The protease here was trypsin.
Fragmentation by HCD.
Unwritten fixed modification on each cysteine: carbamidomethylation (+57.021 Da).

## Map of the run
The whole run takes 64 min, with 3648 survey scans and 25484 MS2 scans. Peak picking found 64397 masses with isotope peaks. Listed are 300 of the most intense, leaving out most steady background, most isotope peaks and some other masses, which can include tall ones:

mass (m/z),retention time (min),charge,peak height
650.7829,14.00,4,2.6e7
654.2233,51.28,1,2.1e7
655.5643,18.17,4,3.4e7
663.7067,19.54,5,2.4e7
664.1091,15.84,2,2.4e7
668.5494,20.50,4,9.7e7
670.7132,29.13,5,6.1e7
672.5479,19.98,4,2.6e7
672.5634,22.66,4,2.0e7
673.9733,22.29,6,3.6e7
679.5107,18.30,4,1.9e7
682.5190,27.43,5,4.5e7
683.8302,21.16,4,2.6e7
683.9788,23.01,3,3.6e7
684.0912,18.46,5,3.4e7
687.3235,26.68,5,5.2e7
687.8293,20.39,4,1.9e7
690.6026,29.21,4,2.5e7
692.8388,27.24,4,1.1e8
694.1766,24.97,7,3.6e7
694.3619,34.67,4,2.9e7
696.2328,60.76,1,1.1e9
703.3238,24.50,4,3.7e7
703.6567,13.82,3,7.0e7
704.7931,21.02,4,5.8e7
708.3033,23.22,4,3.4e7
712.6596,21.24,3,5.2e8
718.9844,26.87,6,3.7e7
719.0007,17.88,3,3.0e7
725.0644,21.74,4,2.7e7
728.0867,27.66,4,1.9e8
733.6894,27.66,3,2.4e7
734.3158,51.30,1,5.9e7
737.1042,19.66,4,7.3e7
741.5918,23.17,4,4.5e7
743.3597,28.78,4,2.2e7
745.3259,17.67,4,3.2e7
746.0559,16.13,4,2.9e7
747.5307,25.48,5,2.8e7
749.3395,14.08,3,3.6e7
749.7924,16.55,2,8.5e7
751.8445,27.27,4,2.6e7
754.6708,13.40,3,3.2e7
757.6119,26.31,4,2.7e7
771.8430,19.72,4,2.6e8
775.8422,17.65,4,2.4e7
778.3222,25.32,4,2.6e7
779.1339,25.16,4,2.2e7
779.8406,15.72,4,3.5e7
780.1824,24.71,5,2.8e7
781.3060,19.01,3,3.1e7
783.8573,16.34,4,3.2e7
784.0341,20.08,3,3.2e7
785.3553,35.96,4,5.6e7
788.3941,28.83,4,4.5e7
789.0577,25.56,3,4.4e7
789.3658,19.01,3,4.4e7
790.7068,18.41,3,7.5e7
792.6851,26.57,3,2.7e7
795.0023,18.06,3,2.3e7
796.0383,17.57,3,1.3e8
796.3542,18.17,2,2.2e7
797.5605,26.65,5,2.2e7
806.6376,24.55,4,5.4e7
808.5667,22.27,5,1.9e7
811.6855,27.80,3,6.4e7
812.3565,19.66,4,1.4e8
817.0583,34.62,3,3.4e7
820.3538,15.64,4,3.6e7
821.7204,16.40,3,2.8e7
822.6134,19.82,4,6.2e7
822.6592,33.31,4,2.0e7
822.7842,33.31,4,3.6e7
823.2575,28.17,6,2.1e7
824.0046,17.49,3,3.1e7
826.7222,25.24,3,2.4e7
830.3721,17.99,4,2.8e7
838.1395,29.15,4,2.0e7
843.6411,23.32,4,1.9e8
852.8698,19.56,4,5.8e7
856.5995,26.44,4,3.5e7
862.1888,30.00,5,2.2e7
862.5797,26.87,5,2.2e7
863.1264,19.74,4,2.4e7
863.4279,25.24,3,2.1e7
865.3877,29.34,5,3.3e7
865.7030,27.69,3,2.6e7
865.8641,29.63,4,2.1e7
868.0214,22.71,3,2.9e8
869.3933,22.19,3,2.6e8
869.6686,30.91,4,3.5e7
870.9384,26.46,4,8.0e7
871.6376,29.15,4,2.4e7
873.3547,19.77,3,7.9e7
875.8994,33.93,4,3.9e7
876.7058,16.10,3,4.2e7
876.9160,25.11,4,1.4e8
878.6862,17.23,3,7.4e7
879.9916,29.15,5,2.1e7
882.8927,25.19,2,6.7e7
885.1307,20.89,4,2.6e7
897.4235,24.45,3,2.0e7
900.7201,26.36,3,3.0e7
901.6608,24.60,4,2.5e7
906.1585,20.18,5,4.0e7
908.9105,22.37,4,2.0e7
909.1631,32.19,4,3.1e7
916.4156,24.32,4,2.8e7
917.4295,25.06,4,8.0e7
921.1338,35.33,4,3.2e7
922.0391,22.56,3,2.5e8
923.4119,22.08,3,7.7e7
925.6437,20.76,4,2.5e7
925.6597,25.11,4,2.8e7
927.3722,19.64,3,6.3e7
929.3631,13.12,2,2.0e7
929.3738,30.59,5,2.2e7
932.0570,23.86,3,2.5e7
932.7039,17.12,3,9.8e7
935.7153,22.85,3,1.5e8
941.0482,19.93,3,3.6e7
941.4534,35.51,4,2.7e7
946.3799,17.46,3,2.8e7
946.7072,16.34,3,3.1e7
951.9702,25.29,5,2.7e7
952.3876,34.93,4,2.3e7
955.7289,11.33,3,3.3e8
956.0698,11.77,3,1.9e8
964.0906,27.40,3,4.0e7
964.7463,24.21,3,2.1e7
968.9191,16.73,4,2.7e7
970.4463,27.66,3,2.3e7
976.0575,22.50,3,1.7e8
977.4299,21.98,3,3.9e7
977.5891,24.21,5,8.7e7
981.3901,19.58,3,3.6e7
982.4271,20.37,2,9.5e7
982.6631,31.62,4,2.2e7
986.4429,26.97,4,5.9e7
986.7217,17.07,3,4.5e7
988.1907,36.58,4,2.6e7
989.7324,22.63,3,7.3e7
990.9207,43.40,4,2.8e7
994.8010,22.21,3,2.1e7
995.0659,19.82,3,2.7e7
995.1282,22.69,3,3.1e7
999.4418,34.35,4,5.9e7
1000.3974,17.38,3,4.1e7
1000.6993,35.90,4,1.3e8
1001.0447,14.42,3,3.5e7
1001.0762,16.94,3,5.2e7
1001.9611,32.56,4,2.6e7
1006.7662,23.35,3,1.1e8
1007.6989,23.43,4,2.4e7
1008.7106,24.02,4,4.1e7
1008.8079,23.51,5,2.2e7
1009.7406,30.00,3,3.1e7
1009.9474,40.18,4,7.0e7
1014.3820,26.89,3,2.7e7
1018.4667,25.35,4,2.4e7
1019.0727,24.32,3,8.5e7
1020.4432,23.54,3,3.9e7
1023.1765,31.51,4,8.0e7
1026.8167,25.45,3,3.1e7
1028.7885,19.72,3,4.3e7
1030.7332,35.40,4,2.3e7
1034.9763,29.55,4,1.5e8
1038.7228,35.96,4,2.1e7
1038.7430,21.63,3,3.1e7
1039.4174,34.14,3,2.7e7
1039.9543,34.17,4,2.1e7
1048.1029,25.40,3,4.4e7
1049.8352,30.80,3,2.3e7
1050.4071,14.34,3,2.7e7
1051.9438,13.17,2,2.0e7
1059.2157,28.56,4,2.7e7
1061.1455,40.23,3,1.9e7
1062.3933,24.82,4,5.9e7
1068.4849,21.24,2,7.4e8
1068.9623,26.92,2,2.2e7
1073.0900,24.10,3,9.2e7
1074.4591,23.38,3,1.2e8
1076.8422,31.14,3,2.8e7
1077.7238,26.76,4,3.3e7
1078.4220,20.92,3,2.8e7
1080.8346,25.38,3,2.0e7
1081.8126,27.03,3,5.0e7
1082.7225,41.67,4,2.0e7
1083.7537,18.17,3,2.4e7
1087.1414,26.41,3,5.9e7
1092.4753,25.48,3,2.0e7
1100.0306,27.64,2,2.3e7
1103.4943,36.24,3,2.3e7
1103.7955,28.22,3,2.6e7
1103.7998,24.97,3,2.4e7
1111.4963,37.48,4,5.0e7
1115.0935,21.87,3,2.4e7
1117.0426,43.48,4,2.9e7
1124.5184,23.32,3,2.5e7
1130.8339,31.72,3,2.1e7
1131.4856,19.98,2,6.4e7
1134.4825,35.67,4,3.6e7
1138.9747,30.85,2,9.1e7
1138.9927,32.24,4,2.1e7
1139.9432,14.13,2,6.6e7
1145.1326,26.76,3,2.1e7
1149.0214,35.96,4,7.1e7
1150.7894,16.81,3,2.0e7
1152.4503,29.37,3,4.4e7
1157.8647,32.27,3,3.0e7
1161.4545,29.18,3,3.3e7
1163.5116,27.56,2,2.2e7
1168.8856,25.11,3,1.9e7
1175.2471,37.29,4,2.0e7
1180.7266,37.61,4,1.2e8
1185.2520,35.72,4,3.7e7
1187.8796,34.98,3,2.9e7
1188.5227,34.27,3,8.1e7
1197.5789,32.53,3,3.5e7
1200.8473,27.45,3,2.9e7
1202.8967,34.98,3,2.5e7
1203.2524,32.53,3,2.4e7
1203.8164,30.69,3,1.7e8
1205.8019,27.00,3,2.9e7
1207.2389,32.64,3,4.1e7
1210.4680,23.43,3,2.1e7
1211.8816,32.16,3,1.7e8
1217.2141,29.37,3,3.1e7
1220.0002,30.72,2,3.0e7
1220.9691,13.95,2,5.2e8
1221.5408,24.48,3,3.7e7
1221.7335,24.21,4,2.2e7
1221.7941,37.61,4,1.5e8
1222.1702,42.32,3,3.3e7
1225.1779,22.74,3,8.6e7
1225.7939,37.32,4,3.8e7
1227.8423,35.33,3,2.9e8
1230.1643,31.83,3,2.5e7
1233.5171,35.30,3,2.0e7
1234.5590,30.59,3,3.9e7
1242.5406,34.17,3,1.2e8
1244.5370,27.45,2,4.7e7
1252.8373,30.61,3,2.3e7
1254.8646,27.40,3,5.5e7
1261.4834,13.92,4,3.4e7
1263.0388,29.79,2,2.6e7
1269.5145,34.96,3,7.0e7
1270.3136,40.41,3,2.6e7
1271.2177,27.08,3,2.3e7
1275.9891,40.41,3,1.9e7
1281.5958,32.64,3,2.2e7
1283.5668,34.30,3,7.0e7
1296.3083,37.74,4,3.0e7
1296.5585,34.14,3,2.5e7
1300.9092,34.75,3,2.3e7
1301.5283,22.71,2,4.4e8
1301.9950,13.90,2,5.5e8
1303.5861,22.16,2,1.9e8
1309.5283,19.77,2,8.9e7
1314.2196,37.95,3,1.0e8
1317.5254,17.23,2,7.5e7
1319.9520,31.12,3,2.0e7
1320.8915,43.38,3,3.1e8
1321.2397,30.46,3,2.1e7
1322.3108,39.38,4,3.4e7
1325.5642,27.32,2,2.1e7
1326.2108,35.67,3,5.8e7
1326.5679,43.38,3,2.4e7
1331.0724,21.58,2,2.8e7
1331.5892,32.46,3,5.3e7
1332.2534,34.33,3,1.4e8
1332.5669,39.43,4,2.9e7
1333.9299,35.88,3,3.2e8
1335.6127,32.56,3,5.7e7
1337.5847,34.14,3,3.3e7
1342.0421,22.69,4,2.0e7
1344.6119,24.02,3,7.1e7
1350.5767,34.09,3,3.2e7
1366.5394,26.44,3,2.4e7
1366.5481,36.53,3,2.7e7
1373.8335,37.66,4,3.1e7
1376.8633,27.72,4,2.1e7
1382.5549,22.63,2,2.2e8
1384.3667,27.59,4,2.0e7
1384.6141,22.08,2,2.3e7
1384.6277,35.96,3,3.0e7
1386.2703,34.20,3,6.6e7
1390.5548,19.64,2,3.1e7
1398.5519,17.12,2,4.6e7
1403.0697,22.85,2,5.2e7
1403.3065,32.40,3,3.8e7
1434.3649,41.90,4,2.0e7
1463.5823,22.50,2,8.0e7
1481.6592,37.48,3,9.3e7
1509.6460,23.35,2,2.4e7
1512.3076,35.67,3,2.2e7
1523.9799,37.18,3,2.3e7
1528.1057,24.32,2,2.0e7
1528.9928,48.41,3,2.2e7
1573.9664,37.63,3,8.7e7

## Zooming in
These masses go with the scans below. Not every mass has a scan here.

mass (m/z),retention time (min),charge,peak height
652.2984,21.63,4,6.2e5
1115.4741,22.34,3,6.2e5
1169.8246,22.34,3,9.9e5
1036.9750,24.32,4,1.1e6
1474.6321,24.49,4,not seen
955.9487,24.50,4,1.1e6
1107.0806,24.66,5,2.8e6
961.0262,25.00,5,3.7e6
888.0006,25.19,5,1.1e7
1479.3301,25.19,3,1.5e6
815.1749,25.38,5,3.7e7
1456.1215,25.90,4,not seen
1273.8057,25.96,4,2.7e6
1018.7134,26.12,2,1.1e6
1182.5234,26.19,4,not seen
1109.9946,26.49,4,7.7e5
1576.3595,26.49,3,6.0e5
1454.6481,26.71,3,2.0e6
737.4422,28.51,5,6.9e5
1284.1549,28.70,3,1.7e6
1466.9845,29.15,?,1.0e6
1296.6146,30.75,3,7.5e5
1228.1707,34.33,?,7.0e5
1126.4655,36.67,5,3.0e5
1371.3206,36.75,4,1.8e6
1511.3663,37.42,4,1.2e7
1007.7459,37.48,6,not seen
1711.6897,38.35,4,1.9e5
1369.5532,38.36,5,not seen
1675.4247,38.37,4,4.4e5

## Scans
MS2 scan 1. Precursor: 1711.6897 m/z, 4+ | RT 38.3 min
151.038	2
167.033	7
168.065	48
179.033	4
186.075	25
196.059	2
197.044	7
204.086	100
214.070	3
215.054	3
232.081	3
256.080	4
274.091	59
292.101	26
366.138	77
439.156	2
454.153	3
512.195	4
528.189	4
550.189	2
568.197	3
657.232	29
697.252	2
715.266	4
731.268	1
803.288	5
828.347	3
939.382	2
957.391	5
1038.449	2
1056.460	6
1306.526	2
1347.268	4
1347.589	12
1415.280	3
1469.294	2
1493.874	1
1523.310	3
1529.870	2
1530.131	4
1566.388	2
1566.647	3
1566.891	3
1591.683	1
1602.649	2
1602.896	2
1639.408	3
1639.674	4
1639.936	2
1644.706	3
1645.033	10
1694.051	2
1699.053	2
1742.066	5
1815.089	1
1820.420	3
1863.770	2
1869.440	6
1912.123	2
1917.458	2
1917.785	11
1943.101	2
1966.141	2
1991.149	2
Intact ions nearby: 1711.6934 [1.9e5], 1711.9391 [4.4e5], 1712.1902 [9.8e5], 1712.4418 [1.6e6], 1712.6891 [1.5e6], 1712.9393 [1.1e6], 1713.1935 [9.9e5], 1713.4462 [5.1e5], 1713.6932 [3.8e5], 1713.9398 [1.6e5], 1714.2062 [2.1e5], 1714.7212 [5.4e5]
Identified fragments: no assignments
Best match: unidentified

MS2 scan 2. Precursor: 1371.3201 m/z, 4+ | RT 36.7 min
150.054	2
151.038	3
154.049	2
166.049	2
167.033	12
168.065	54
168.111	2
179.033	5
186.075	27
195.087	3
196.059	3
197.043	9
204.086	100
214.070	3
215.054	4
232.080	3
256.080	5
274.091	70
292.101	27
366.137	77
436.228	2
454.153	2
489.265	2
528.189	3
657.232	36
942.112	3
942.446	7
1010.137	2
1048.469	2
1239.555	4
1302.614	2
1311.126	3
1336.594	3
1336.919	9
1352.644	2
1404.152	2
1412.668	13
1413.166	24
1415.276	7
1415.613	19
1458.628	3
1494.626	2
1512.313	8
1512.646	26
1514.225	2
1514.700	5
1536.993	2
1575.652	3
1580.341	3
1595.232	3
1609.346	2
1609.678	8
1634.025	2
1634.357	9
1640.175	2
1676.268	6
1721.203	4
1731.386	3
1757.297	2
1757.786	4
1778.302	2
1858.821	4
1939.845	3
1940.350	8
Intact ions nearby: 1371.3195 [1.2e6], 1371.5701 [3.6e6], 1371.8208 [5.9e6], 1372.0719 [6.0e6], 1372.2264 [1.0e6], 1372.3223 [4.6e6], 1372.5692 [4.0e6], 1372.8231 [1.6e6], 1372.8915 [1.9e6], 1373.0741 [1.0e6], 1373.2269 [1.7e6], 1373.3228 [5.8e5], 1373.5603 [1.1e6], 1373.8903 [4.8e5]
Identified fragments: no assignments
Best match: unassigned

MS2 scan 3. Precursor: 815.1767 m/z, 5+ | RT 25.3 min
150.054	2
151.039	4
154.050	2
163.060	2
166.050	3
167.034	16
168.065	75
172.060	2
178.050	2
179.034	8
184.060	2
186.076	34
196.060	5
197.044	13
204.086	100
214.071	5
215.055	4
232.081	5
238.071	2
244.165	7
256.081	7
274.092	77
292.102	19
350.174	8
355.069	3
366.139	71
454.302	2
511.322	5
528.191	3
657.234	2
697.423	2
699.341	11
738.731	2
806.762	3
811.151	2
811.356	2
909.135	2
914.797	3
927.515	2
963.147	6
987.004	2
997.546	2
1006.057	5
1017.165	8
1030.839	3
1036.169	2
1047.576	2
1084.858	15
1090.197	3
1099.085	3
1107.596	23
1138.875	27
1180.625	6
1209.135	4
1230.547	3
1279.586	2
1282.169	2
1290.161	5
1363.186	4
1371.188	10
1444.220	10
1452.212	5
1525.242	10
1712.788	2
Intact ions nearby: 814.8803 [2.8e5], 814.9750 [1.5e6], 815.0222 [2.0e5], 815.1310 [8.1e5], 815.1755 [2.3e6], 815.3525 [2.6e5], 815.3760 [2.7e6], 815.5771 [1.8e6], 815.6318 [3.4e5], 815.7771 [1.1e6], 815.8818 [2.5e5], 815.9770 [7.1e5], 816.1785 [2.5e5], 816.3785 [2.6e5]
Identified fragments: 244.165 [y2 +PK], 454.302 [y4 +PL], 511.322 [y5 +G], 697.423 [y7 +SV], 927.515 [y9 +TE], 168.065 [HexNAc-2H2O], 186.076 [HexNAc-H2O], 204.086 [HexNAc], 274.092 [NeuAc-H2O], 292.102 [NeuAc], 366.139 [HexHexNAc], 528.191 [Hex2HexNAc], 657.234 [HexHexNAcNeuAc], 738.731 [Y1 3+], 1006.057 [Y0 2+], 1107.596 [Y1 2+], 1180.625 [Y1+Fuc 2+], 1209.135 [Y2 2+], 1282.169 [Y2+Fuc 2+], 1290.161 [Y3 2+], 1371.188 [Y4 2+], 1452.212 [Y5 2+]
Best match: KLHINHNN[+2059.7349]LTESVGPLPK with an M+1 precursor [0.90]

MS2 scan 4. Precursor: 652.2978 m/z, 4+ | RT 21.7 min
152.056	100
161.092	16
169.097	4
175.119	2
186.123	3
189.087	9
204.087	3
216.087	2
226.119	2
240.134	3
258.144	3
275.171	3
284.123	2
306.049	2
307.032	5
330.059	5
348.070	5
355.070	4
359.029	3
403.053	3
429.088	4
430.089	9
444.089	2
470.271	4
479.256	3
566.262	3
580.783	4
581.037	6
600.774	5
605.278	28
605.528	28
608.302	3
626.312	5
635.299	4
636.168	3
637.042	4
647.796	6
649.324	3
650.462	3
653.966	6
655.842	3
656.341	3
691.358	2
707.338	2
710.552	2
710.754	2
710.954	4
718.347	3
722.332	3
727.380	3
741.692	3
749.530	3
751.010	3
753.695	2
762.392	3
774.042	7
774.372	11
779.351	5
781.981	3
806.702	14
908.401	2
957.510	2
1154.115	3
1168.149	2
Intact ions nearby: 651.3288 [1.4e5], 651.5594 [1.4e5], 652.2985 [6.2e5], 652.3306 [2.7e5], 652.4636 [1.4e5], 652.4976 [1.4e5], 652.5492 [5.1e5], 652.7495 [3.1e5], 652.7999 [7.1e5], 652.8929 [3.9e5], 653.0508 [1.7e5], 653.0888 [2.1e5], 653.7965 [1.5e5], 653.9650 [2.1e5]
Identified fragments: 275.171 [y2 +QK], 635.299 [y6], 722.332 [y7 +S], 779.351 [y8 +G], 908.401 [y9 +E], 806.702 [y22 3+], 605.278 [y22 4+], 189.087 [b2 +TS], 161.092 [a2], 258.144 [a3], 647.796 [prec-H2O 4+], 605.528 [y22 4+ 13C]
Best match: TSPADGKPRLS[+79.9663]LHEEEGSSGSEQK [0.65]; alternatively TS[+79.9663]PADGKPRLSLHEEEGSSGSEQK [0.05]

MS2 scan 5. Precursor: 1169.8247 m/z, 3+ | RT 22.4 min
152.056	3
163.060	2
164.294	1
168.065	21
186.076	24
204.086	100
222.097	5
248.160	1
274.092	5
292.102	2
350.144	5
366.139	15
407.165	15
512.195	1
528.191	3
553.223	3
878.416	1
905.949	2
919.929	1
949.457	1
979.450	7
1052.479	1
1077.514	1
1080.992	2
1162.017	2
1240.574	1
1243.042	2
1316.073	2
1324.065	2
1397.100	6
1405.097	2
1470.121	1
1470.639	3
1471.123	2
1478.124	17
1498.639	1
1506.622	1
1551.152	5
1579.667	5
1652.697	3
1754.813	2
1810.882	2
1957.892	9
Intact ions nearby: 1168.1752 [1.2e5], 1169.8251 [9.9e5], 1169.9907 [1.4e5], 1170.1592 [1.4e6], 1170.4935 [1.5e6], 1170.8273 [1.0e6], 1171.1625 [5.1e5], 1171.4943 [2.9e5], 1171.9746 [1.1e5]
Identified fragments: 248.160 [y2 +TK], 949.457 [y7], 1077.514 [y8 +Q], 1240.574 [y9 +Y], 168.065 [HexNAc-2H2O], 186.076 [HexNAc-H2O], 204.086 [HexNAc], 366.139 [HexHexNAc], 512.195 [HexHexNAcFuc], 528.191 [Hex2HexNAc], 979.450 [Y1 2+], 1052.479 [Y1+Fuc 2+], 1080.992 [Y2 2+], 1162.017 [Y3 2+], 1243.042 [Y4 2+], 1324.065 [Y5 2+], 1754.813 [Y0], 1957.892 [Y1]
Best match: GNITEYQCHQYITK, glycosylated (about 1753 Da of glycan, composition uncertain) [0.90]

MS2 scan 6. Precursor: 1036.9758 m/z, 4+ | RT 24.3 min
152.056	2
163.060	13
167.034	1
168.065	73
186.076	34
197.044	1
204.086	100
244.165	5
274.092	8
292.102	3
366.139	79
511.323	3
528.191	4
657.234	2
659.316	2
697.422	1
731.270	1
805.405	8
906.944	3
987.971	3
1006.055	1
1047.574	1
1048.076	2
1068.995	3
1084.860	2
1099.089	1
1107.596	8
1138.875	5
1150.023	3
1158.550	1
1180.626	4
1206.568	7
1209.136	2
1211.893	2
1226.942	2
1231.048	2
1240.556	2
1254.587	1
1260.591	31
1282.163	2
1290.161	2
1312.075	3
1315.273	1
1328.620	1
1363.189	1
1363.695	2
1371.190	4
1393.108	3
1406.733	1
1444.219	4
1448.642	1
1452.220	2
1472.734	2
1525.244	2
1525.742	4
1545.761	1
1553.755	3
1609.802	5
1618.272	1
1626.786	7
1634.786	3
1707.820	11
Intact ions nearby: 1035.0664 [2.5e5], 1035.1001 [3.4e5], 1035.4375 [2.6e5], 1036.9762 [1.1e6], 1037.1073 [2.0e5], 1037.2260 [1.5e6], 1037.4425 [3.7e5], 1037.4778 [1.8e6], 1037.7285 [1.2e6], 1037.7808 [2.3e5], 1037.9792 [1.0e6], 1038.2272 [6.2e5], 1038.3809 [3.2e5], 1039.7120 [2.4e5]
Identified fragments: no assignments
Best match: unknown

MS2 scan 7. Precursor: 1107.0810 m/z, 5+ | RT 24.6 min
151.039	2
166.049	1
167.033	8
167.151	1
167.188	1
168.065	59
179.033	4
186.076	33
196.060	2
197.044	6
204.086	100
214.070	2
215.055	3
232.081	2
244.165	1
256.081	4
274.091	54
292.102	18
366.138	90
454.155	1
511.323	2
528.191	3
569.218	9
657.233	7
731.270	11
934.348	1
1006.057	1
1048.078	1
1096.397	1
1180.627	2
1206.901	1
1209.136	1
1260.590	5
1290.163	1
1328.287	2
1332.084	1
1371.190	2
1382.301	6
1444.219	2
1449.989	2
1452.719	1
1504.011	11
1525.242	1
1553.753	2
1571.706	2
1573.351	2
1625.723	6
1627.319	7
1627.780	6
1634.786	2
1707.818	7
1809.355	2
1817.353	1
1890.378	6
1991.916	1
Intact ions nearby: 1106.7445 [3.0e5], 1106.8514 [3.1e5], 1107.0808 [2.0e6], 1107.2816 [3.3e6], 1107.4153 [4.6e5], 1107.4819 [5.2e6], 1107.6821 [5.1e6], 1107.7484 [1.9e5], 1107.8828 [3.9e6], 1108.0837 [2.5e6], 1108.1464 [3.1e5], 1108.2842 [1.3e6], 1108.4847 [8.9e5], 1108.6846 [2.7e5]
Identified fragments: no assignments
Best match: unknown

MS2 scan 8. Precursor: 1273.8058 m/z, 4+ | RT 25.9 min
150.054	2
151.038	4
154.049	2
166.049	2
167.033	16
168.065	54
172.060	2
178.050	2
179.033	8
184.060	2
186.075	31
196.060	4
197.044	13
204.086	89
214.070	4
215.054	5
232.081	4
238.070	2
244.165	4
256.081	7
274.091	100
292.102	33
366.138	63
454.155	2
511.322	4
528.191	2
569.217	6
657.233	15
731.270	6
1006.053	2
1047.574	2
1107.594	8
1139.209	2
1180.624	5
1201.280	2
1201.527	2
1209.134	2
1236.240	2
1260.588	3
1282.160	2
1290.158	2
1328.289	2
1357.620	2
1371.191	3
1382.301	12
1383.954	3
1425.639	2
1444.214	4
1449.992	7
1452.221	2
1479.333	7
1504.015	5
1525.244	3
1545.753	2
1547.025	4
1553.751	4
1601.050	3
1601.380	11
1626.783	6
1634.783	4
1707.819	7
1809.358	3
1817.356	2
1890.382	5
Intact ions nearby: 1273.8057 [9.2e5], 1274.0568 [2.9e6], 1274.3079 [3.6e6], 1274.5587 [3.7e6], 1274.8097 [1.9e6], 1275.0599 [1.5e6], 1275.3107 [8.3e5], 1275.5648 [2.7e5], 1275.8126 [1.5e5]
Identified fragments: no assignments
Best match: no reliable match

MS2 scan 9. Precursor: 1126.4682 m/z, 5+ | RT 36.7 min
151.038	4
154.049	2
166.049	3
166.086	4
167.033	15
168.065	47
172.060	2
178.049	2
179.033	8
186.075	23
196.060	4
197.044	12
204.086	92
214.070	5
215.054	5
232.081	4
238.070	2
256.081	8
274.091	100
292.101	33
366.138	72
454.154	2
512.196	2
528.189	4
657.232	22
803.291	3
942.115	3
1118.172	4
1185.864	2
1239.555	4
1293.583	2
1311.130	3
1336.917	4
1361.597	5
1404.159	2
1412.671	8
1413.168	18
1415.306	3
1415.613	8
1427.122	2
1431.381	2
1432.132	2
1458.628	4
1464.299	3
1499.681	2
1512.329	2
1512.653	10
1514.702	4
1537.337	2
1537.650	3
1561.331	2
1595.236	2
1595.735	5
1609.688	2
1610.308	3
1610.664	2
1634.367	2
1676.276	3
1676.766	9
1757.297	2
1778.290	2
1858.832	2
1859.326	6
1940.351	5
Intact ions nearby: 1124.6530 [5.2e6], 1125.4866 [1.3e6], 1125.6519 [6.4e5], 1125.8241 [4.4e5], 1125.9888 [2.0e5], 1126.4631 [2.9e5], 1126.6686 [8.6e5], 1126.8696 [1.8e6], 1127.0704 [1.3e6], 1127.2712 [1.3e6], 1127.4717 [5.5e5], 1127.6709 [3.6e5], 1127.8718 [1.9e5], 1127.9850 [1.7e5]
Identified fragments: no assignments
Best match: no peptide assigned

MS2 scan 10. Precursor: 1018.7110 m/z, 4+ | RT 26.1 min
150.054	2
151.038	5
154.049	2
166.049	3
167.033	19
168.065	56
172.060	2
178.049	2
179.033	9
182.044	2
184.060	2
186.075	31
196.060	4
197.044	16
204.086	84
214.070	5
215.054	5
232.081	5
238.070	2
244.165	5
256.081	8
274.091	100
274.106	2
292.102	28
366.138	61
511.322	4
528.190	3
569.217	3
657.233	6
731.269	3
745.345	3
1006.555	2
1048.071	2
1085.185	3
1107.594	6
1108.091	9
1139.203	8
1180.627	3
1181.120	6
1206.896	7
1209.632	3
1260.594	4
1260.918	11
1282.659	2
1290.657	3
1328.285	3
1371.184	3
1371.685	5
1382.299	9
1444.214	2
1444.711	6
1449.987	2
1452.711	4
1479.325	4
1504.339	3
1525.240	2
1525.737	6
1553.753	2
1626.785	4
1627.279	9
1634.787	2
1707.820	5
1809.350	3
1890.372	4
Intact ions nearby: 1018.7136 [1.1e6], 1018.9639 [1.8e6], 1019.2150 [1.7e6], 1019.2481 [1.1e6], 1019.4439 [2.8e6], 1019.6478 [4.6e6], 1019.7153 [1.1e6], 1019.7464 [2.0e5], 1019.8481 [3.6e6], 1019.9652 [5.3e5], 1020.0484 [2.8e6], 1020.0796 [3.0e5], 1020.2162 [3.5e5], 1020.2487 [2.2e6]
Identified fragments: no assignments
Best match: no confident match

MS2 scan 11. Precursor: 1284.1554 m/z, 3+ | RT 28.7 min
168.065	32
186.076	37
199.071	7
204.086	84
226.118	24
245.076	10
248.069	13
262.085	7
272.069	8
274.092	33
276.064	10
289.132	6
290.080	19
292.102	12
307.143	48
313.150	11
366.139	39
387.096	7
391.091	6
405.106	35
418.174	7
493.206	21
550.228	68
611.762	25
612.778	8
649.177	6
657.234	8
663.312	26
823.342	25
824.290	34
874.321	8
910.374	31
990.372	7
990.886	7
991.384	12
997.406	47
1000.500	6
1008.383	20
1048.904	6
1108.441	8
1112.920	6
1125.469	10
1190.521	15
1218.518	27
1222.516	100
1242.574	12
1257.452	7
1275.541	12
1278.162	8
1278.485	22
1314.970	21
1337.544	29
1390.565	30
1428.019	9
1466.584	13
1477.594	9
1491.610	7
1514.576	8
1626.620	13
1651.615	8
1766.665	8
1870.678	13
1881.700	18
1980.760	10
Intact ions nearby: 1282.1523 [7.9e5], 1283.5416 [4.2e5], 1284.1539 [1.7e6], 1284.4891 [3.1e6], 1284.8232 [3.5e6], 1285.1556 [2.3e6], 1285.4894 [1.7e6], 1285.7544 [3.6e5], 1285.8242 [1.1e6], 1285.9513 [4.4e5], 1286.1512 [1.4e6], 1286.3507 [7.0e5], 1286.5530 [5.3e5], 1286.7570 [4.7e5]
Identified fragments: 307.143 [y2 +CK], 493.206 [y4 +GE], 550.228 [y5 +G], 663.312 [y6 +L], 823.342 [y7 +C], 910.374 [y8 +S], 997.406 [y9 +S], 1125.469 [y10 +Q], 1222.516 [y11 +P], 611.762 [y11 2+], 1337.544 [y12 +D], 1466.584 [y13 +E], 1626.620 [y14 +C], 1870.678 [y16 +DE], 276.064 [b2 +DC], 391.091 [b3 +D], 824.290 [b7], 1008.383 [b9 +PS], 1218.518 [b11 +PL], 1275.541 [b12 +G], 1390.565 [b13 +D], 1477.594 [b14 +S], 1766.665 [b16 +CE], 1881.700 [b17 +D], 1980.760 [b18 +V], 990.886 [b18 2+], 1112.920 [b20 2+ +DE], 1257.452 [b22 2+ +CE], 1314.970 [b23 2+ +D], 289.132 [y2-H2O], 418.174 [y3-H2O], 1108.441 [y10-NH3], 990.372 [b9-H2O], 248.069 [a2], 1190.521 [a11], 1278.485 [prec-NH3 3+], 226.118 [internal PQ], 245.076 [internal ED], 262.085 [internal CE-CO], 272.069 [internal CE-H2O], 290.080 [internal CE], 313.150 [internal PQS], 387.096 [internal CED-H2O], 405.106 [internal CED], 991.384 [b18 2+ 13C]
Best match: DCDGGYRPSPLGDSCEDVDECEDPQSSCLGGECK [0.99]

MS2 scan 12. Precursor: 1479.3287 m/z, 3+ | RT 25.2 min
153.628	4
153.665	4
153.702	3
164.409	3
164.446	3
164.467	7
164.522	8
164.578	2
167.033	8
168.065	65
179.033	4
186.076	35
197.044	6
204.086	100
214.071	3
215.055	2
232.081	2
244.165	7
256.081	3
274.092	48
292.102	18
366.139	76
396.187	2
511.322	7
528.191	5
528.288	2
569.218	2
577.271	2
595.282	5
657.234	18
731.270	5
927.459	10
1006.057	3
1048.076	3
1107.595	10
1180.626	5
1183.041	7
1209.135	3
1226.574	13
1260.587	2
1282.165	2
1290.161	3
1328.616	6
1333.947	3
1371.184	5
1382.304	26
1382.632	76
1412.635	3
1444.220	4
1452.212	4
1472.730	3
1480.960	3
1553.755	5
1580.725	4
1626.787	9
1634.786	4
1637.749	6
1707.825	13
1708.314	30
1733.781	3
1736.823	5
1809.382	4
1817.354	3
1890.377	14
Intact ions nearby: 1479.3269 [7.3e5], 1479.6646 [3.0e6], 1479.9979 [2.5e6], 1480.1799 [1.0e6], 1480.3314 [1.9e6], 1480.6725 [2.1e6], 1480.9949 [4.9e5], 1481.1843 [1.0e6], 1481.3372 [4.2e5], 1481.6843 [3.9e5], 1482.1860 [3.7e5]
Identified fragments: no assignments
Best match: unidentified

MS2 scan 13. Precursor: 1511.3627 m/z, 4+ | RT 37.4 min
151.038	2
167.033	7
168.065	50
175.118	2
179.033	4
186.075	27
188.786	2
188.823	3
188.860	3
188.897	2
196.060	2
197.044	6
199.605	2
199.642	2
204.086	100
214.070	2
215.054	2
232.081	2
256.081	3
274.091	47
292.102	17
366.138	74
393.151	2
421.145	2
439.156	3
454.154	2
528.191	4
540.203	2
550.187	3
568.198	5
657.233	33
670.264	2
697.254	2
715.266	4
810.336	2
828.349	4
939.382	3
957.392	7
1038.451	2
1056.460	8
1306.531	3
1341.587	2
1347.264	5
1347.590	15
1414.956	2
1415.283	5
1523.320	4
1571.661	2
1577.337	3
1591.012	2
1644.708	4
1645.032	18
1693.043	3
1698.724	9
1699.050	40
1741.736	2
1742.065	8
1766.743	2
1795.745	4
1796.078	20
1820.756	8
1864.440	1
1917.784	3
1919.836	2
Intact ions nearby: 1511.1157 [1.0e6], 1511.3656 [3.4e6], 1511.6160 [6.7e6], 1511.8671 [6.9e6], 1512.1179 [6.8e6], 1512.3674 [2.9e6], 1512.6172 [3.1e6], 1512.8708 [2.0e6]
Identified fragments: 175.118 [y1 +R], 439.156 [b4], 568.198 [b5 +E], 715.266 [b6 +F], 828.349 [b7 +L], 957.392 [b8 +E], 1056.460 [b9 +V], 421.145 [b4-H2O], 550.187 [b5-H2O], 697.254 [b6-H2O], 810.336 [b7-H2O], 939.382 [b8-H2O], 1038.451 [b9-H2O], 1741.736 [b31-NH3 2+], 540.203 [a5], 168.065 [HexNAc-2H2O], 186.075 [HexNAc-H2O], 204.086 [HexNAc], 274.091 [NeuAc-H2O], 292.102 [NeuAc], 366.138 [HexHexNAc], 528.191 [Hex2HexNAc], 657.233 [HexHexNAcNeuAc], 1347.264 [Y1 3+], 1414.956 [Y2 3+], 670.264 [internal PEAQED], 1347.590 [Y1 3+ 13C], 1415.283 [Y2 3+ 13C]
Best match: EGDHEFLEVPEAQEDVEATFPVHQPGNYSCSYR carrying about 2206 Da of N-glycan of unsettled composition [0.90]

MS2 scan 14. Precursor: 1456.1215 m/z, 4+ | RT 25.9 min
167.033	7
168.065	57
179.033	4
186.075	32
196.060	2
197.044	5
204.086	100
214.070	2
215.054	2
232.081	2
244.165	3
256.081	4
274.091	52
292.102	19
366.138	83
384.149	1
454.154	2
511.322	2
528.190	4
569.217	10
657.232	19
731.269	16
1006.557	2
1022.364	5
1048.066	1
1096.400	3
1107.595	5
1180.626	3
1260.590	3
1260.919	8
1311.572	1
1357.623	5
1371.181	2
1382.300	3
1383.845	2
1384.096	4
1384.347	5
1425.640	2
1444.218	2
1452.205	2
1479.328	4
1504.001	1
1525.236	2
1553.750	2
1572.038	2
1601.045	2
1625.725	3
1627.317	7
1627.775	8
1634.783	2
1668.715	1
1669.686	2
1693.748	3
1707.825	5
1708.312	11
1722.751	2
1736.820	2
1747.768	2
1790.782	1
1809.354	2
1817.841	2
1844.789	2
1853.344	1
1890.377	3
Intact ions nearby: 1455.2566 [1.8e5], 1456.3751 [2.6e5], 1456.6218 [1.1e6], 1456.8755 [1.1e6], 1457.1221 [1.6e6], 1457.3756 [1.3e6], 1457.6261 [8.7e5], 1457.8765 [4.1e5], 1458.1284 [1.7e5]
Identified fragments: no assignments
Best match: not identified

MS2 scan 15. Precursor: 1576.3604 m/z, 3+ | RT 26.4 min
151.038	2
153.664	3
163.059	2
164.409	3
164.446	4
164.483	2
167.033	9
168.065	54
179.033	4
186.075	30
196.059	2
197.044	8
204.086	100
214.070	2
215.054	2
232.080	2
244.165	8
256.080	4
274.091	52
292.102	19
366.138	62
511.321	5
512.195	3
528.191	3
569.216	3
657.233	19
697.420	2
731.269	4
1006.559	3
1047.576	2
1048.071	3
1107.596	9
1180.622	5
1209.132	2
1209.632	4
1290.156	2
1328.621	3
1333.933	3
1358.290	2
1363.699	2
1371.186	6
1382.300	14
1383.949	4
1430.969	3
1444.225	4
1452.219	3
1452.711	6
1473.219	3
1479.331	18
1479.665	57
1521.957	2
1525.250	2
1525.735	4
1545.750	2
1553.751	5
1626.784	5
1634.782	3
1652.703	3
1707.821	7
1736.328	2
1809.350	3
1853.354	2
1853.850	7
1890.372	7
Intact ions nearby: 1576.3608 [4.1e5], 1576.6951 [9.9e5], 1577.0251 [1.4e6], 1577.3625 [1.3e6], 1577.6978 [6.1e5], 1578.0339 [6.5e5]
Identified fragments: no assignments
Best match: no confident match

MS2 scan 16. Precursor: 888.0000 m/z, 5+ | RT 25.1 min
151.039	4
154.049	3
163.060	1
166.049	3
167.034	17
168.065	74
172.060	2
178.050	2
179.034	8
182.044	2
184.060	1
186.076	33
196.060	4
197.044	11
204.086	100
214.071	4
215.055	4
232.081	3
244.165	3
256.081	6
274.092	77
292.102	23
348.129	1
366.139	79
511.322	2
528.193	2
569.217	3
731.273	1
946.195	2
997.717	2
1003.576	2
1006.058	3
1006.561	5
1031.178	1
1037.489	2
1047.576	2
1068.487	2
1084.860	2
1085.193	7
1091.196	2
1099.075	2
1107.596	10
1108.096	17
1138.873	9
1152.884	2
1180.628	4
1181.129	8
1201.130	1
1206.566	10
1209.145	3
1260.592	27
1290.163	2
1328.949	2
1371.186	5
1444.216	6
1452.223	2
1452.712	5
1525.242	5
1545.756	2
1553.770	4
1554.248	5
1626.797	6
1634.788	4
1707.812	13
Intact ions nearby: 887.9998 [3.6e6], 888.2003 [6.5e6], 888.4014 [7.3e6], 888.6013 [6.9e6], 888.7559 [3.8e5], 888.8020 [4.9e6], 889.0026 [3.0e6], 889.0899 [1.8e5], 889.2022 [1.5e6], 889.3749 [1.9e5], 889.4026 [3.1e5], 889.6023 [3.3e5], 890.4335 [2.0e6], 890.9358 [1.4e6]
Identified fragments: no assignments
Best match: none found

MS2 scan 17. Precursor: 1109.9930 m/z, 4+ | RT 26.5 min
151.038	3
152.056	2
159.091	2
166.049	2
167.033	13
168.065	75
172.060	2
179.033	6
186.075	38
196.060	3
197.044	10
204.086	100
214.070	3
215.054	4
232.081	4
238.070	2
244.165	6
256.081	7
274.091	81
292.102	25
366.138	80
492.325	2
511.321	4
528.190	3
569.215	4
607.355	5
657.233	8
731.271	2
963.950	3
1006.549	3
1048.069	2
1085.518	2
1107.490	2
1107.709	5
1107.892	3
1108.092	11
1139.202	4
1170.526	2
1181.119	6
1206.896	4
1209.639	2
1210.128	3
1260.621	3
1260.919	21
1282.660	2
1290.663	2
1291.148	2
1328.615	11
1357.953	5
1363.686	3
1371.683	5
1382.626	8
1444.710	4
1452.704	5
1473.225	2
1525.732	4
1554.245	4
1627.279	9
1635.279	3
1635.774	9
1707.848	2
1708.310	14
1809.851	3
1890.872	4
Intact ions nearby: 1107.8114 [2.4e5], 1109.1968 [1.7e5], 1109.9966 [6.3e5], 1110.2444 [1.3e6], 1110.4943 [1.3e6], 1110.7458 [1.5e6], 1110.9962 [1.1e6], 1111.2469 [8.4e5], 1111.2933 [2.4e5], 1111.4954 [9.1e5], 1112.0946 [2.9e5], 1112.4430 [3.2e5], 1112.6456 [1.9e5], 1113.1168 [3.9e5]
Identified fragments: no assignments
Best match: no reliable match

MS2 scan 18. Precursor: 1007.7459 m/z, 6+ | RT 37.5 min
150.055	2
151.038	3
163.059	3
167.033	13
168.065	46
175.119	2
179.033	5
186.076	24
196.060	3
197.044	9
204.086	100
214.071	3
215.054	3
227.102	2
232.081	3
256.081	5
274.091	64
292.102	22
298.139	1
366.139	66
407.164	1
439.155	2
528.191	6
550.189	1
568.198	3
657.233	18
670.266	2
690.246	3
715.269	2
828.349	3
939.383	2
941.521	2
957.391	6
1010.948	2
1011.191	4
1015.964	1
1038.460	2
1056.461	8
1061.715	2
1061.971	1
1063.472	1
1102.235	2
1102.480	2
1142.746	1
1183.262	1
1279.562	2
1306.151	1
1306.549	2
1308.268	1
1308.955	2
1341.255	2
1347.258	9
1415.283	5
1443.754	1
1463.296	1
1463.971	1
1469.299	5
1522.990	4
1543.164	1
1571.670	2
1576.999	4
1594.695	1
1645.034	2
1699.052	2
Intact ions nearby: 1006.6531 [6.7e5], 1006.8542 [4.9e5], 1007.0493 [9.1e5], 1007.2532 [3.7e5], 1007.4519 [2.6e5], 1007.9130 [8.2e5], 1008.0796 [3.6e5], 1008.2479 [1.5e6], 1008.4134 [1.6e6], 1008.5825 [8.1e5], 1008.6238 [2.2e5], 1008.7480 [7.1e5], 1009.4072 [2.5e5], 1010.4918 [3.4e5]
Identified fragments: 175.119 [y1 +R], 439.155 [b4], 568.198 [b5 +E], 715.269 [b6 +F], 828.349 [b7 +L], 957.391 [b8 +E], 1056.461 [b9 +V], 550.189 [b5-H2O], 939.383 [b8-H2O], 168.065 [HexNAc-2H2O], 186.076 [HexNAc-H2O], 204.086 [HexNAc], 274.091 [NeuAc-H2O], 292.102 [NeuAc], 366.139 [HexHexNAc], 528.191 [Hex2HexNAc], 657.233 [HexHexNAcNeuAc], 1279.562 [Y0 3+], 1347.258 [Y1 3+], 1522.990 [Y4 3+], 1576.999 [Y5 3+], 227.102 [internal PE], 298.139 [internal PEA], 670.266 [internal PEAQED]
Best match: EGDHEFLEVPEAQEDVEATFPVHQPGN[+2204.7724]YSCSYR [0.90]

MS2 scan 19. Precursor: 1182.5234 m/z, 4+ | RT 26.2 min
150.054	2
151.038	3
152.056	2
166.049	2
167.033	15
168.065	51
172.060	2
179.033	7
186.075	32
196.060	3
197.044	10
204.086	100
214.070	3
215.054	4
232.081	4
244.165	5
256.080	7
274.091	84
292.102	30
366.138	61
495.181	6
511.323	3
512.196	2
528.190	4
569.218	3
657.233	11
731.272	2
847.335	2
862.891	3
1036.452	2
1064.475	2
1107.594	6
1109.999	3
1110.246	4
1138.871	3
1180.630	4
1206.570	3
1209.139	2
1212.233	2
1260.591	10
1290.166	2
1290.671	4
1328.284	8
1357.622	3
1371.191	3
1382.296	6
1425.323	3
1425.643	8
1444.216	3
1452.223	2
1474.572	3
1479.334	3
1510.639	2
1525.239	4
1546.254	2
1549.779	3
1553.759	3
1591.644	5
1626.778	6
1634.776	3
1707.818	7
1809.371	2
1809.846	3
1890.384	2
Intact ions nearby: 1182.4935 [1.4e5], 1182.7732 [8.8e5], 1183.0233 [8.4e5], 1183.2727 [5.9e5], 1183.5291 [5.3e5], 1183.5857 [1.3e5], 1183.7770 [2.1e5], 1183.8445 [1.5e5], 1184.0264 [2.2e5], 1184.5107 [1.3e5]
Identified fragments: no assignments
Best match: unassigned

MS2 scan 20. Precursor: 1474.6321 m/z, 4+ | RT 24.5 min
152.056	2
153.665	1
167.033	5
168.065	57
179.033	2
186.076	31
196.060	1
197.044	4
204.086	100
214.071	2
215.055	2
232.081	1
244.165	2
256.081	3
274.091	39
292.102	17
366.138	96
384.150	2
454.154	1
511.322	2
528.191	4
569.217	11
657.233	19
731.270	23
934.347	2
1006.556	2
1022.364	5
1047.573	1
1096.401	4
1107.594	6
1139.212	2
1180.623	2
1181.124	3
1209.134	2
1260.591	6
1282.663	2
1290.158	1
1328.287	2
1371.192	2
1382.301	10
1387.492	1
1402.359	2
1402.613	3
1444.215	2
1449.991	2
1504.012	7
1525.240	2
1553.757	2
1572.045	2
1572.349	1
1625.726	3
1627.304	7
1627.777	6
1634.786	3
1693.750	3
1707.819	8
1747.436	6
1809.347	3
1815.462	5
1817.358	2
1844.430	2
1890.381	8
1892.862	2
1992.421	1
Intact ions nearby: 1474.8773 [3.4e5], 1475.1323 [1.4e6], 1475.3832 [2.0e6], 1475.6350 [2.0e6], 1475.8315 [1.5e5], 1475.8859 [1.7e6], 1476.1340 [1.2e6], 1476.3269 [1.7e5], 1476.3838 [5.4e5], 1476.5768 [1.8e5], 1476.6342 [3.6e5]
Identified fragments: no assignments
Best match: unknown

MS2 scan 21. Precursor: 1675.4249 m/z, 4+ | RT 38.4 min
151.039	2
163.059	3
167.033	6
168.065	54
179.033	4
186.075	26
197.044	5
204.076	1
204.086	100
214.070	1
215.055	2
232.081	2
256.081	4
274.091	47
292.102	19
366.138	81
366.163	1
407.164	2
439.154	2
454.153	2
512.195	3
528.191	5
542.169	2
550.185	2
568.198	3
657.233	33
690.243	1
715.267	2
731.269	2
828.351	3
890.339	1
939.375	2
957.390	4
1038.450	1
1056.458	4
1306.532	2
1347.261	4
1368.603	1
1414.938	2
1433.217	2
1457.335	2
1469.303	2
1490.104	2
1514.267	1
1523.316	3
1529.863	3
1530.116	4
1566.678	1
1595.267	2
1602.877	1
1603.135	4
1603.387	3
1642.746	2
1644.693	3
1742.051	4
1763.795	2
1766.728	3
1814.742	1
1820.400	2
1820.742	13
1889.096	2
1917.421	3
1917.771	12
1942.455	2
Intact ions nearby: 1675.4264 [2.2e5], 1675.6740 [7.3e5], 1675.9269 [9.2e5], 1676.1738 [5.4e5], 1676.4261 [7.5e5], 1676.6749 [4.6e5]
Identified fragments: no assignments
Best match: no confident match

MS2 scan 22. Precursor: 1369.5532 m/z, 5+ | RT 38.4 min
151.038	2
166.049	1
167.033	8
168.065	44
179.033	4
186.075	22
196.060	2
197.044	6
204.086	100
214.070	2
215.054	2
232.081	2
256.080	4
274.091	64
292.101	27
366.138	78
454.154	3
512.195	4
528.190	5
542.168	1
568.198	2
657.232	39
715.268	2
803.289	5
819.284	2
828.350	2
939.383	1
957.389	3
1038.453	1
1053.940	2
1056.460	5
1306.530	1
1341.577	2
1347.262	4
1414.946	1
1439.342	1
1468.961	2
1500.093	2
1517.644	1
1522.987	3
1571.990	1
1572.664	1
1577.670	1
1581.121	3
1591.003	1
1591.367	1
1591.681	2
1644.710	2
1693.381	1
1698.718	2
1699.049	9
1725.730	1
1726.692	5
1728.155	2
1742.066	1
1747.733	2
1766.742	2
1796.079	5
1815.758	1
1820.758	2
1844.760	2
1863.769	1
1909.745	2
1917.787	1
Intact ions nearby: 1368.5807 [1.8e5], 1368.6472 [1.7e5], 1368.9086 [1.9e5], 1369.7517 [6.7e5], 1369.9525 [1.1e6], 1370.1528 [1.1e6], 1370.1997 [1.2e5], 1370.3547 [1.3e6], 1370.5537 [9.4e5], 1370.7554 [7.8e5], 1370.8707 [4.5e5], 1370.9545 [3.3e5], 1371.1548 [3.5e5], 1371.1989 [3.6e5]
Identified fragments: no assignments
Best match: unassigned

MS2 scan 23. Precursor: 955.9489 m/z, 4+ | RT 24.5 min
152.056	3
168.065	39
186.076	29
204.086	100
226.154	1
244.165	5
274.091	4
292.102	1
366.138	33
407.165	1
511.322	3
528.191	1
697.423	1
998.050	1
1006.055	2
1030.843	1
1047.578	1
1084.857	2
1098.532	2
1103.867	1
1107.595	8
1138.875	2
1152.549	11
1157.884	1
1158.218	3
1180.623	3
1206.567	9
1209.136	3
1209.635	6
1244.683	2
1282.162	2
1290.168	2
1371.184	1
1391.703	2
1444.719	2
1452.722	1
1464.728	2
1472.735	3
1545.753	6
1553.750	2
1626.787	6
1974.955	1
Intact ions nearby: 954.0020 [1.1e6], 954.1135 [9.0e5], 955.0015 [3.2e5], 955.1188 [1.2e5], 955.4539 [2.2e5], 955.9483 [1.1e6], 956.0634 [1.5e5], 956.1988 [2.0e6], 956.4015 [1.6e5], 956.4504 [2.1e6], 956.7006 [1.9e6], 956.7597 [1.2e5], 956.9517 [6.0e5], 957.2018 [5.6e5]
Identified fragments: no assignments
Best match: unassigned

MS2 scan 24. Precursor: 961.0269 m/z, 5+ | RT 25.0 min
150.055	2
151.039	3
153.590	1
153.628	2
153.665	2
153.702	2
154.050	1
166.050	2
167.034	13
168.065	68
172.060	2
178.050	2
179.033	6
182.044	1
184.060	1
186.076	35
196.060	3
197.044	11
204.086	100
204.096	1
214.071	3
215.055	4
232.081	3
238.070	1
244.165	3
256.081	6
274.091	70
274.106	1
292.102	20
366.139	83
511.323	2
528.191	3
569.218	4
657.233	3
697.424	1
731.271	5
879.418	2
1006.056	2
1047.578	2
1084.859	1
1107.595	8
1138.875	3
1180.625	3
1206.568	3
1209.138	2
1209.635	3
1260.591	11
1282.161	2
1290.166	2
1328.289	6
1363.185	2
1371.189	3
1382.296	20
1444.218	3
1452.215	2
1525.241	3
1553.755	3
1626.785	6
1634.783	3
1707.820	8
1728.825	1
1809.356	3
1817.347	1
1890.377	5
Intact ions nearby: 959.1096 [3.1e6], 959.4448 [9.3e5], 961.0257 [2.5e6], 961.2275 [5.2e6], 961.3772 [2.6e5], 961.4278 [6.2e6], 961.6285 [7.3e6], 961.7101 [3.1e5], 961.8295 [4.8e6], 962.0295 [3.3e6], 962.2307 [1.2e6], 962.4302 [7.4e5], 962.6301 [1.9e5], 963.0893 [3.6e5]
Identified fragments: no assignments
Best match: none found

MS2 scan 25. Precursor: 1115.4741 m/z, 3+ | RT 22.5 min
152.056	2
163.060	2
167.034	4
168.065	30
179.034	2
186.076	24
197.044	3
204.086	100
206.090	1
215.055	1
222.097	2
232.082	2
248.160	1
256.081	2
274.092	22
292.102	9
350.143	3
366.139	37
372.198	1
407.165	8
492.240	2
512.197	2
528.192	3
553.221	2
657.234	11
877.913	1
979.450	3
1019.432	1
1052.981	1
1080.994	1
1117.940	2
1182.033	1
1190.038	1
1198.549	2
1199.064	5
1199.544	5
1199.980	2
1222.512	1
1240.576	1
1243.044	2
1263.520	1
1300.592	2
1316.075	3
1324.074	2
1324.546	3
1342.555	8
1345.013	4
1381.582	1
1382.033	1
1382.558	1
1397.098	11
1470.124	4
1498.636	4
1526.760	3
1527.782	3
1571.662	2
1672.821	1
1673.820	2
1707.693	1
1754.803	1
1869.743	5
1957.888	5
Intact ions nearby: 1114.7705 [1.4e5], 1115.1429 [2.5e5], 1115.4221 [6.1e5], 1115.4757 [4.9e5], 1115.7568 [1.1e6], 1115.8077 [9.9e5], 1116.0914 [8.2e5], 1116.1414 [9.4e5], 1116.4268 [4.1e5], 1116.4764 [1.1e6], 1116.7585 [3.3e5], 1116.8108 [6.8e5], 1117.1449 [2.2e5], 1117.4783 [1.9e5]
Identified fragments: no assignments
Best match: not identified

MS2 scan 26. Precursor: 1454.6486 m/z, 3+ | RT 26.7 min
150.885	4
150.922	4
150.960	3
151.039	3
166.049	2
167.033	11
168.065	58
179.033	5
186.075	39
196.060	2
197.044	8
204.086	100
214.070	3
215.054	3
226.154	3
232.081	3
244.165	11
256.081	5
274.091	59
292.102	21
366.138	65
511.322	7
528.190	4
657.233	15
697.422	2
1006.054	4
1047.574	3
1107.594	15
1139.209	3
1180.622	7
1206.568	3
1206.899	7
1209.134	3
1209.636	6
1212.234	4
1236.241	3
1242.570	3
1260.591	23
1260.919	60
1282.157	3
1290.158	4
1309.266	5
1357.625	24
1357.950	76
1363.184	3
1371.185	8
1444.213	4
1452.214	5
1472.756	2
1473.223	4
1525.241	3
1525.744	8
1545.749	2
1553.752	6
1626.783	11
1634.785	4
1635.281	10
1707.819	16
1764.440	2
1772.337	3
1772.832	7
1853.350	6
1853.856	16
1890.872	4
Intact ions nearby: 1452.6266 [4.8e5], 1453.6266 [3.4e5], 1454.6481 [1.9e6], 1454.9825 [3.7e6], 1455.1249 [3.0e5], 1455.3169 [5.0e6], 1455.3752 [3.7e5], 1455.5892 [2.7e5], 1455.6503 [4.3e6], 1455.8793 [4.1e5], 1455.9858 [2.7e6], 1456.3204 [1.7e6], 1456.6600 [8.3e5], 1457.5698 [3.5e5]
Identified fragments: no assignments
Best match: unknown

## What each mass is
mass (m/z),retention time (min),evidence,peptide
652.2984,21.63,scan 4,TSPADGKPRLS[+79.9663]LHEEEGSSGSEQK (uncertain)
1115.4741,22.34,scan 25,unlabelled
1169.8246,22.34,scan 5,GNITEYQCHQYITK plus an N-glycan near 1753 Da; its composition is open
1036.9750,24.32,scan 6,unlabelled
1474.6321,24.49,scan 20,unlabelled
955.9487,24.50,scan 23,unlabelled
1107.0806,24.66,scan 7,unlabelled
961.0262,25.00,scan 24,unlabelled
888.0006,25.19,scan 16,unlabelled
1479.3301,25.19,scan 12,unlabelled
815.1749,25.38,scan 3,KLHINHNN[+2059.7349]LTESVGPLPK with an M+1 precursor
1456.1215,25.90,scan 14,unlabelled
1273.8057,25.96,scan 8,unlabelled
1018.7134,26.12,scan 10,unlabelled
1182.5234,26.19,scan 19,unlabelled
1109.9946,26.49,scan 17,unlabelled
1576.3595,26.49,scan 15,unlabelled
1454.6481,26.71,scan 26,unlabelled
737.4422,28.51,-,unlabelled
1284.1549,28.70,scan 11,DCDGGYRPSPLGDSCEDVDECEDPQSSCLGGECK
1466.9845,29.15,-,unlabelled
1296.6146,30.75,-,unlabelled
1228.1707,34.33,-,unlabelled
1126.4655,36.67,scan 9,unlabelled
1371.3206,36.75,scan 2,unlabelled
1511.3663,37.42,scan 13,EGDHEFLEVPEAQEDVEATFPVHQPGNYSCSYR carrying about 2206 Da of N-glycan of unsettled composition
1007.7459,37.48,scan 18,EGDHEFLEVPEAQEDVEATFPVHQPGN[+2204.7724]YSCSYR
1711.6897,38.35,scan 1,unlabelled
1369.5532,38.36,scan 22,unlabelled
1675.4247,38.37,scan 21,unlabelled